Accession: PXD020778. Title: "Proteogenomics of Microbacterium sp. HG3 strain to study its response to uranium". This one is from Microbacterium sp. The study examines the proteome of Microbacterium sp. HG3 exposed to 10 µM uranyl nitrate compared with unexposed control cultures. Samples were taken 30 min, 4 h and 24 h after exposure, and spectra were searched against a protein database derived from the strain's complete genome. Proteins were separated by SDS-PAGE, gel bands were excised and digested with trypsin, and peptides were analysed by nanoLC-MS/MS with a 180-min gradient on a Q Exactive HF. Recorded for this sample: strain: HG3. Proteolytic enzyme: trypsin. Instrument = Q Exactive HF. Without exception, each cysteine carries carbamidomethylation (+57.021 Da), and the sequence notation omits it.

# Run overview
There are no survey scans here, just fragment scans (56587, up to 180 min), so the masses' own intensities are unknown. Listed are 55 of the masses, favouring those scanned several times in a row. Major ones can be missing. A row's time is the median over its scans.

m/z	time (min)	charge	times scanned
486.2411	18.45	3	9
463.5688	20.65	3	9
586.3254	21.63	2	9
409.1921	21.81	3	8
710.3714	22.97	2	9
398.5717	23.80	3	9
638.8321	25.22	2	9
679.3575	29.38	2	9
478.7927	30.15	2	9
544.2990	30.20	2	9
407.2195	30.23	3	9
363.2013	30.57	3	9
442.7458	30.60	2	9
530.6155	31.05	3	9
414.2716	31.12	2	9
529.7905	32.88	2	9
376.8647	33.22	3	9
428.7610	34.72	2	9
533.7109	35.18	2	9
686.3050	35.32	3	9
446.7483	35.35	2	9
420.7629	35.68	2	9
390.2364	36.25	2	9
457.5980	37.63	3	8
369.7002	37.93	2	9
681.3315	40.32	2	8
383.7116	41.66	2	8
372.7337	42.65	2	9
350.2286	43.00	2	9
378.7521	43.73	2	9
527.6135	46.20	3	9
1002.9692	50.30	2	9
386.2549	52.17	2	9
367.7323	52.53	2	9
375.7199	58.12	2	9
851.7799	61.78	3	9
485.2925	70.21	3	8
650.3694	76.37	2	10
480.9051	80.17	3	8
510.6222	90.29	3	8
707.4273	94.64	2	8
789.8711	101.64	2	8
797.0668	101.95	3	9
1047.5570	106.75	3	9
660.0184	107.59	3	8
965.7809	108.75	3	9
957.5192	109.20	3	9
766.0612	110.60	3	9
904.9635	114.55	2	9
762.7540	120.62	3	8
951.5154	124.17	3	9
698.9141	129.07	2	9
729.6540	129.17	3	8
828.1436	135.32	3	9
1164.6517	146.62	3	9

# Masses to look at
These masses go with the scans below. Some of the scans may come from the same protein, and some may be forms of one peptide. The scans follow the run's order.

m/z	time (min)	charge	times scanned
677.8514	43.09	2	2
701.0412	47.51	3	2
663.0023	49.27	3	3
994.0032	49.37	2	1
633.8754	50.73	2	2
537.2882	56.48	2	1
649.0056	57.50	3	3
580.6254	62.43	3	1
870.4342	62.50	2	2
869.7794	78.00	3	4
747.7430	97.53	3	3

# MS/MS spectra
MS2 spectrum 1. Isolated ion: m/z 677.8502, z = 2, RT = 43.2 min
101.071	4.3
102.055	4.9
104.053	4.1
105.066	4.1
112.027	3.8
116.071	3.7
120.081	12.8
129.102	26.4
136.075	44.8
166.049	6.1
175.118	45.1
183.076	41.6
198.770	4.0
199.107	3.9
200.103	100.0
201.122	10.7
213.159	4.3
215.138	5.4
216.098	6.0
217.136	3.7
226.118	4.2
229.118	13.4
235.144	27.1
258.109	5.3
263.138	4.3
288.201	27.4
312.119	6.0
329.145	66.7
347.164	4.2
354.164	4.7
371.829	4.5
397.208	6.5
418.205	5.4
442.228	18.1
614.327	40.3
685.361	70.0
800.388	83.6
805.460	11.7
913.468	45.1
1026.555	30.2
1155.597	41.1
Match: AQELIDAPVAGDR
Confidence: near certain, 99%
Peaks accounted for: immonium Q = 101.071, immonium E = 102.055, y1 = 175.118, b2-NH3 = 183.076, b2 = 200.103, internal ID-CO = 201.122, internal ID = 229.118, internal QE = 258.109, b3-NH3 = 312.119, b3 = 329.145, y3 = 347.164, internal IDAP = 397.208, y4 = 418.205, b4 = 442.228, y6 = 614.327, y7 = 685.361, y8 = 800.388, y9 = 913.468, y10 = 1026.555, y11 = 1155.597

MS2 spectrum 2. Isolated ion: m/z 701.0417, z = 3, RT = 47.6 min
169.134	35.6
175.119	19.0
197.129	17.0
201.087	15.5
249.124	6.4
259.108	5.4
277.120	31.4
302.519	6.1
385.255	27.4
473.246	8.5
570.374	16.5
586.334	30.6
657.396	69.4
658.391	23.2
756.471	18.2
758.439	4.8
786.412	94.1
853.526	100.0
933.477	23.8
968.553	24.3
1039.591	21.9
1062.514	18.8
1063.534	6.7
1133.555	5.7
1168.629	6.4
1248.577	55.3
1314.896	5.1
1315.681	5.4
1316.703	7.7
Match: RASSALAEFEADPVSGKPIR
Confidence: near certain, 99%
Peaks accounted for: internal PV-CO = 169.134, y1 = 175.119, internal PV = 197.129, internal AE = 201.087, internal EF-CO = 249.124, internal EF-H2O = 259.108, internal EF = 277.120, y3 = 385.255, b5 = 473.246, y5 = 570.374, b6 = 586.334, y6 = 657.396, y7 = 756.471, b8 = 786.412, y8 = 853.526, b9 = 933.477, y9 = 968.553, y10 = 1039.591, b10 = 1062.514, b11 = 1133.555, y11 = 1168.629, b12 = 1248.577, y12 = 1315.681

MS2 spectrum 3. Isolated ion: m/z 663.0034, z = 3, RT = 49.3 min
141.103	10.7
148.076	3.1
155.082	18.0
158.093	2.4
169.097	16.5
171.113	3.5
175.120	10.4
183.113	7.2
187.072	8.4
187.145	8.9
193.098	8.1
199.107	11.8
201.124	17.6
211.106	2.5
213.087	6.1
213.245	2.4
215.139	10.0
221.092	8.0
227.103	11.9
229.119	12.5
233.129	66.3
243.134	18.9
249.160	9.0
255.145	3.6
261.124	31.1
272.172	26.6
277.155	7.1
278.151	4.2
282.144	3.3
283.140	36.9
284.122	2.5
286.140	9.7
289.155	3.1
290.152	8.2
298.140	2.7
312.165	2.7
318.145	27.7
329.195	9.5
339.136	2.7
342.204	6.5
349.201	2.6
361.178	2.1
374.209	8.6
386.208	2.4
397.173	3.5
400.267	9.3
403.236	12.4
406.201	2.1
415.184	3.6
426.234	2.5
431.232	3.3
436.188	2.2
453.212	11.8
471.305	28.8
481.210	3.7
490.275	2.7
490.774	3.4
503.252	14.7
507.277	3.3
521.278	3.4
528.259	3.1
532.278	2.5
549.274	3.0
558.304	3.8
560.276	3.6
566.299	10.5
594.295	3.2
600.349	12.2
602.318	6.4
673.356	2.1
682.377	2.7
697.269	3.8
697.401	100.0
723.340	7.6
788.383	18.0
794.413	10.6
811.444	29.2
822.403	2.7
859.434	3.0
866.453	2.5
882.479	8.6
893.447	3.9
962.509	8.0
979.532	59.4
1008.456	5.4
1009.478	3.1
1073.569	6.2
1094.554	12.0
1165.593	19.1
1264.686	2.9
Match: YGPYLEVADPANPEAKPR
Confidence: near certain, 99%
Peaks accounted for: internal PA-CO = 141.103, internal GP = 155.082, y1-NH3 = 158.093, internal PA = 169.097, internal VA = 171.113, y1 = 175.120, internal AD = 187.072, a2 = 193.098, internal PE-CO = 199.107, internal EV-CO = 201.124, internal EV-H2O = 211.106, internal DP = 213.087, internal LE-CO = 215.139, b2 = 221.092, internal PE = 227.103, internal EV = 229.119, internal PY-CO = 233.129, internal LE = 243.134, internal YL-CO = 249.160, y2-NH3 = 255.145, internal PY = 261.124, y2 = 272.172, internal YL = 277.155, internal PAN = 283.140, internal ADP = 284.122, internal VAD = 286.140, a3 = 290.152, internal PEA = 298.140, b3 = 318.145, internal LEV = 342.204, y6(2+) = 349.201, internal PYL = 374.209, y3 = 400.267, internal YLE = 406.201, internal EVAD = 415.184, internal PEAK = 426.234, internal GPYL = 431.232, a4 = 453.212, y4 = 471.305, b4 = 481.210, y9(2+) = 490.275, internal PYLE = 503.252, a5 = 566.299, b5 = 594.295, y5 = 600.349, internal PYLEV = 602.318, internal PYLEVA = 673.356, y6 = 697.401, b6 = 723.340, y7-NH3 = 794.413, y7 = 811.444, b7 = 822.403, y8 = 882.479, b8 = 893.447, y9-NH3 = 962.509, y9 = 979.532, b9 = 1008.456, y10 = 1094.554, y11 = 1165.593, y12 = 1264.686

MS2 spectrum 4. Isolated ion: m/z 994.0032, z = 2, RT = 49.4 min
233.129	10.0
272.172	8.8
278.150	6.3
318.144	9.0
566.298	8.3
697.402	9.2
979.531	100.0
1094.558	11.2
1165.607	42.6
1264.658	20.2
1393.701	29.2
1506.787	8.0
The same neutral mass as scan 3, at another charge and at about the same time. Shared peaks include that scan's b3, y2, y6, y9, y10 and y12.
Match: YGPYLEVADPANPEAKPR
Confidence: near certain, 99%
Peaks accounted for: y2 = 272.172, b3 = 318.144, y6 = 697.402, y9 = 979.531, y10 = 1094.558, y12 = 1264.658, y13 = 1393.701, y14 = 1506.787

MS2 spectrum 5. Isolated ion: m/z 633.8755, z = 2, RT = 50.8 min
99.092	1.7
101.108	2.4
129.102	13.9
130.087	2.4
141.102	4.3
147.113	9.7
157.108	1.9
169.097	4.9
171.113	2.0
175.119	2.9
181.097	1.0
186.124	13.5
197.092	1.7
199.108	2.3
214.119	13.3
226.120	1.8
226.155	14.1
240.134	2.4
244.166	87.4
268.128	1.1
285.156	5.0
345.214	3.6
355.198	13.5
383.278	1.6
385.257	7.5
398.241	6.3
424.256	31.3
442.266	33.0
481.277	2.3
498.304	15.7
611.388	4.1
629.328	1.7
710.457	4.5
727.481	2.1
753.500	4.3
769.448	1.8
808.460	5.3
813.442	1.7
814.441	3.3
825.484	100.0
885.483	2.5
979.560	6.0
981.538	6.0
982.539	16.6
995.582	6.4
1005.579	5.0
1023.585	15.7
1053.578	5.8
Match: RLIDIVDPTPK
Confidence: near certain, 99%
Peaks accounted for: immonium K = 101.108, y1-H2O = 129.102, y1-NH3 = 130.087, y1 = 147.113, internal PT-CO = 171.113, internal PT-H2O = 181.097, internal PT = 199.108, y2-H2O = 226.155, y2 = 244.166, y3 = 345.214, b3 = 383.278, y4-H2O = 424.256, y4 = 442.266, b4-NH3 = 481.277, b4 = 498.304, b5 = 611.388, b6 = 710.457, y7 = 769.448, b7-NH3 = 808.460, b7 = 825.484, b9-H2O = 1005.579, b9 = 1023.585
Probable second peptide in the scan: NVAPAALEDPIR [z=2] - y1 = 175.119, b2 = 214.119, b3 = 285.156, y3 = 385.257, y5 = 629.328, y9 = 981.538

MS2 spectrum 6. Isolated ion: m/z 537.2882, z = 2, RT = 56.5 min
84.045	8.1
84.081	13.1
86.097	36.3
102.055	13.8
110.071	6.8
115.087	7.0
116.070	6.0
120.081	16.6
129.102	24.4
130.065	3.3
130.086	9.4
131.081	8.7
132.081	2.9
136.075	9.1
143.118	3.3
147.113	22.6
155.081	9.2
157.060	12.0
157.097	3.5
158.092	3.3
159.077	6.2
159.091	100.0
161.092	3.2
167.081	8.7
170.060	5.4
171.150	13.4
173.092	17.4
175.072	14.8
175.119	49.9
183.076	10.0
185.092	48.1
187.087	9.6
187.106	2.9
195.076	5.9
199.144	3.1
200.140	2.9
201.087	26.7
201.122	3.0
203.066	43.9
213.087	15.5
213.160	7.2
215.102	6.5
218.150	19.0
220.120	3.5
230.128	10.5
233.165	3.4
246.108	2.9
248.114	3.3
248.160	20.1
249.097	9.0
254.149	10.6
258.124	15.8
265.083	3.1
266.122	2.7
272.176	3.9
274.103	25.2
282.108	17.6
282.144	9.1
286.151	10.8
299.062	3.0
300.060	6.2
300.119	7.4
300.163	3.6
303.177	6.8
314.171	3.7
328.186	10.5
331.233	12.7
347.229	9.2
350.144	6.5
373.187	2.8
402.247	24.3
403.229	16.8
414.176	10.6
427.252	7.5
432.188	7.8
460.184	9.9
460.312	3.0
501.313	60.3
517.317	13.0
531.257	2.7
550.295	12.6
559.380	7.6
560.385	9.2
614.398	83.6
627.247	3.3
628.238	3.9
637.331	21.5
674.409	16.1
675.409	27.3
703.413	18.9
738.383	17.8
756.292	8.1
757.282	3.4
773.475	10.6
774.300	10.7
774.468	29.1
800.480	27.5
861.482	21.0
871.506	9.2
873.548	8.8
Match: SDAWLVVQR
Confidence: very likely, 90%
Peaks accounted for: immonium Q-NH3 = 84.045, immonium L/I = 86.097, y1-NH3 = 158.092, immonium W = 159.091, a2 = 175.072, y1 = 175.119, b2 = 203.066, a3 = 246.108, b3 = 274.103, y2-NH3 = 286.151, y2 = 303.177, y3 = 402.247, a4 = 432.188, b4 = 460.184, y4 = 501.313, y5 = 614.398, y6 = 800.480, y7 = 871.506
Probable second peptide in the scan: EAVVDVLVTK [z=2] - y1 = 147.113, b2 = 201.087, y2 = 248.160, y3 = 347.229, y4 = 460.312, y5 = 559.380, y6 = 674.409, y7 = 773.475

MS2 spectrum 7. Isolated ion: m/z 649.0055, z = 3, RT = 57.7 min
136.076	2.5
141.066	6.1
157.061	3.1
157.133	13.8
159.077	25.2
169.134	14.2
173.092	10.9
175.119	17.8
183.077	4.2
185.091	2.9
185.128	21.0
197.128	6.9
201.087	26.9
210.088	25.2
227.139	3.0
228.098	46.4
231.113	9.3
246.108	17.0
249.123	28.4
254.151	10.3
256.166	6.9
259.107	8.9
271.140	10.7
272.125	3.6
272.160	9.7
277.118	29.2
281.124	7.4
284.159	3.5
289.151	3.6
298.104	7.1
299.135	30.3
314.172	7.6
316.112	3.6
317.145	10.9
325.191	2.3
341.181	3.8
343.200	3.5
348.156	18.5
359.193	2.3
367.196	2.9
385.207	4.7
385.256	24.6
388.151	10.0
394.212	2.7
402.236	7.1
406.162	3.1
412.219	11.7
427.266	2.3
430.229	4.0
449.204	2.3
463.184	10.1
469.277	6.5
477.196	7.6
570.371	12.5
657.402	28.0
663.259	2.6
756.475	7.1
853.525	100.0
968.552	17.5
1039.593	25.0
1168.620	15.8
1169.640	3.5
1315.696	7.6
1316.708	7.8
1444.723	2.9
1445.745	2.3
Against scan 2, the neutral mass is about 156.11 Da lighter. Recurring here: that scan's y5, y6, y7, y8, y9, y10, y11 and y12. Moved by the same mass: that scan's b5 to 317.145 (b4 here), b6 to 430.229 (b5 here).
Match: ASSALAEFEADPVSGKPIR
Confidence: near certain, 99%
Peaks accounted for: b2-H2O = 141.066, internal AL-CO = 157.133, b2 = 159.077, internal PV-CO = 169.134, internal AE-CO = 173.092, y1 = 175.119, internal AE-H2O = 183.077, internal AL = 185.128, internal PV = 197.128, internal AE = 201.087, b3-H2O = 228.098, b3 = 246.108, internal EF-CO = 249.123, internal SAL-H2O = 254.151, internal ALA = 256.166, internal EF-H2O = 259.107, internal SAL = 272.160, internal EF = 277.118, internal PVS = 284.159, a4 = 289.151, internal EAD-H2O = 298.104, b4-H2O = 299.135, internal LAE = 314.172, internal EAD = 316.112, b4 = 317.145, internal PVSG = 341.181, internal SALA = 343.200, internal AEF = 348.156, internal SSAL = 359.193, internal ALAE = 385.207, y3 = 385.256, internal EFE-H2O = 388.151, a5 = 402.236, internal EFE = 406.162, b5-H2O = 412.219, y8(2+) = 427.266, b5 = 430.229, internal FEAD = 463.184, internal PVSGK = 469.277, internal AEFE = 477.196, y5 = 570.371, y6 = 657.402, y7 = 756.475, y8 = 853.525, y9 = 968.552, y10 = 1039.593, y11 = 1168.620, y12 = 1315.696, y12 iso1 = 1316.708

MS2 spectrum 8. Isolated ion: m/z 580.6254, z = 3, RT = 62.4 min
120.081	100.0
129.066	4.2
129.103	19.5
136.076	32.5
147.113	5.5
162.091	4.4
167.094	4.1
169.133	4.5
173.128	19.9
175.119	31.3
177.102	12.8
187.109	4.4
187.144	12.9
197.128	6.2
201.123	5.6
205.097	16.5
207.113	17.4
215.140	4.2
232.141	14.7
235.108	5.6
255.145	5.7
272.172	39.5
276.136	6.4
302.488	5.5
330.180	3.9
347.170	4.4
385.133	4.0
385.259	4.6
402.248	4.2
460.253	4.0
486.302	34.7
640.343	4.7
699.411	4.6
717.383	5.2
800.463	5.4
Match: FGAYVTDGETNVTIPR
Confidence: near certain, 99%
Peaks accounted for: immonium F = 120.081, internal GA = 129.066, immonium Y = 136.076, internal VT-CO = 173.128, y1 = 175.119, a2 = 177.102, internal TI-CO = 187.144, internal TI-H2O = 197.128, internal VT = 201.123, b2 = 205.097, internal AY-CO = 207.113, internal TI = 215.140, internal AY = 235.108, y2-NH3 = 255.145, y2 = 272.172, b3 = 276.136, y3 = 385.259, y4 = 486.302, y6 = 699.411, y7 = 800.463

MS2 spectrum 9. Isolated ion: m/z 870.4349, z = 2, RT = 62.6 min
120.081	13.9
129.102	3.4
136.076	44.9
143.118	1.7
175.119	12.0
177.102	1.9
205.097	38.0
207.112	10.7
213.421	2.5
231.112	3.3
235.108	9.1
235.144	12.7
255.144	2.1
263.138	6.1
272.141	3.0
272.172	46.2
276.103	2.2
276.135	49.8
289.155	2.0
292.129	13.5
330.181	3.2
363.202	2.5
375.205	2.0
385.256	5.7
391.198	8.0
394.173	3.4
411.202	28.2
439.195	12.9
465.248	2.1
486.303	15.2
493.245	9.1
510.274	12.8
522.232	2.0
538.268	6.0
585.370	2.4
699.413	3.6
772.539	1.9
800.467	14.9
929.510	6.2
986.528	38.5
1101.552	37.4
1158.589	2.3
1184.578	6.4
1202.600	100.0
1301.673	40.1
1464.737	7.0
The same neutral mass as scan 8, at another charge and at about the same time. The peaks in common include scan 8's b2, b3, y1, y2, y3, y4, y6 and y7.
Match: FGAYVTDGETNVTIPR
Confidence: near certain, 99%
Peaks accounted for: immonium F = 120.081, immonium Y = 136.076, y1 = 175.119, a2 = 177.102, b2 = 205.097, internal AY-CO = 207.112, internal AY = 235.108, internal YV-CO = 235.144, y2-NH3 = 255.144, internal YV = 263.138, y2 = 272.172, b3 = 276.135, internal GAY = 292.129, y3 = 385.256, internal GAYV = 391.198, a4 = 411.202, b4 = 439.195, y4 = 486.303, a5 = 510.274, b5 = 538.268, y5 = 585.370, y6 = 699.413, y7 = 800.467, y8 = 929.510, y9 = 986.528, y10 = 1101.552, y11-H2O = 1184.578, y11 = 1202.600, y12 = 1301.673, y13 = 1464.737

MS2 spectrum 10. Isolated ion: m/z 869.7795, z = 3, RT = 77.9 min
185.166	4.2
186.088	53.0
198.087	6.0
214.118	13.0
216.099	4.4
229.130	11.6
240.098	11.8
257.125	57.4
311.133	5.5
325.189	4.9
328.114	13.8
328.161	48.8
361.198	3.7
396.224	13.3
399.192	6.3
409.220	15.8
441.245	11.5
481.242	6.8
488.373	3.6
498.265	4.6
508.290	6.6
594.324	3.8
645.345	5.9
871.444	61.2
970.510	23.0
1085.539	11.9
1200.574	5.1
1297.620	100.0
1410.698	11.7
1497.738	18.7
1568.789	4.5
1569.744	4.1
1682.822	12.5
Match: NAAALGLTNVNASLPDDVPEHVSFR
Confidence: near certain, 99%
Peaks accounted for: b2 = 186.088, internal TN-H2O = 198.087, internal NV = 214.118, internal TN = 216.099, a3 = 229.130, b3-NH3 = 240.098, b3 = 257.125, b4-NH3 = 311.133, internal PDD = 328.114, b4 = 328.161, y3 = 409.220, b5 = 441.245, b6-NH3 = 481.242, b6 = 498.265, y4 = 508.290, b7-NH3 = 594.324, y5 = 645.345, y7 = 871.444, y8 = 970.510, y9 = 1085.539, y10 = 1200.574, y11 = 1297.620, y12 = 1410.698, y13 = 1497.738, y14 = 1568.789, y15 = 1682.822

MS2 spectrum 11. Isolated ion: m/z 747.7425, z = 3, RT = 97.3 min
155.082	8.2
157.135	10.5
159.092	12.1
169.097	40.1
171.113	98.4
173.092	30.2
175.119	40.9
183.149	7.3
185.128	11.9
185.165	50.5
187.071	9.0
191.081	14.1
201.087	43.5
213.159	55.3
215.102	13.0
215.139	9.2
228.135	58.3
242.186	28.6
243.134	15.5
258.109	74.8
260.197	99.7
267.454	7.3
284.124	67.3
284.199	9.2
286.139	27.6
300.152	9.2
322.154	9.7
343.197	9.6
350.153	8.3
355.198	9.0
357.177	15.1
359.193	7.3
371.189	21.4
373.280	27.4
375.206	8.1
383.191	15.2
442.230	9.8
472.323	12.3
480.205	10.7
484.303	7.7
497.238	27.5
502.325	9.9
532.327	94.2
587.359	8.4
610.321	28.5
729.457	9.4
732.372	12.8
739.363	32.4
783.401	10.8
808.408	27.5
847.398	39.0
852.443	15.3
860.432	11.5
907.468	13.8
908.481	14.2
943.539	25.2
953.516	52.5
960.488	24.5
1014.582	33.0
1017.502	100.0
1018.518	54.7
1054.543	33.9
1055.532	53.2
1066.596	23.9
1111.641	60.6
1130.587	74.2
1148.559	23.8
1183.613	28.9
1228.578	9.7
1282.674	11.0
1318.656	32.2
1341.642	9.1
Match: AVDSLM[Oxidation]RLDLPADVNIEIKL
Confidence: near certain, 99%
Peaks accounted for: b2 = 171.113, y2-H2O = 242.186, y2 = 260.197, internal PAD = 284.124, b3 = 286.139, internal NIE = 357.177, y3 = 373.280, internal PADV = 383.191, internal DVNI = 442.230, internal PADVN = 497.238, y4 = 502.325, internal PADVNI = 610.321, y6 = 729.457, y8 = 943.539, y9 = 1014.582, b9 = 1017.502, y10 = 1111.641, b10 = 1130.587

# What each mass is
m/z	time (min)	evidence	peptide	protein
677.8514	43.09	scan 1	AQELIDAPVAGDR	DNA topoisomerase 1 (A0A4Y4B4J7)
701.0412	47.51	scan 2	RASSALAEFEADPVSGKPIR	DNA topoisomerase 1 (A0A4Y4B4J7)
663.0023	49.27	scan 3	YGPYLEVADPANPEAKPR	DNA topoisomerase 1 (A0A4Y4B4J7)
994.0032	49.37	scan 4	YGPYLEVADPANPEAKPR	DNA topoisomerase 1 (A0A4Y4B4J7)
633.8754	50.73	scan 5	RLIDIVDPTPK	rpsJ
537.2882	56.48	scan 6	SDAWLVVQR	Methyltransferase (A0AAJ5SL38)
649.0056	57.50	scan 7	ASSALAEFEADPVSGKPIR	DNA topoisomerase 1 (A0A4Y4B4J7)
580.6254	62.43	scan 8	FGAYVTDGETNVTIPR	DNA topoisomerase 1 (A0A4Y4B4J7)
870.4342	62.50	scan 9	FGAYVTDGETNVTIPR	DNA topoisomerase 1 (A0A4Y4B4J7)
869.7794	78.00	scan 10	NAAALGLTNVNASLPDDVPEHVSFR	Methyltransferase (A0AAJ5SL38)
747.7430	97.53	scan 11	AVDSLM[Oxidation]RLDLPADVNIEIKL	rpsJ

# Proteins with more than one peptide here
- Scans 1, 2, 3, 4, 7, 8 and 9: 5 peptides of DNA topoisomerase 1 (topA_1, A0A4Y4B4J7, Microbacterium maritypicum). These scans cover residues 622-639, 657-669, 816-835 and 841-856 of its 953 residues.
- Scans 5 and 11: 2 peptides of 30S ribosomal protein S10 (rpsJ, A0ACD4B4C1, Microbacterium maritypicum). These scans cover residues 72-102 of its 102 residues.
- Scans 6 and 10: 2 peptides of Methyltransferase (PWF71_09510, A0AAJ5SL38, Microbacterium maritypicum). These scans cover residues 102-126 and 156-164 of its 213 residues.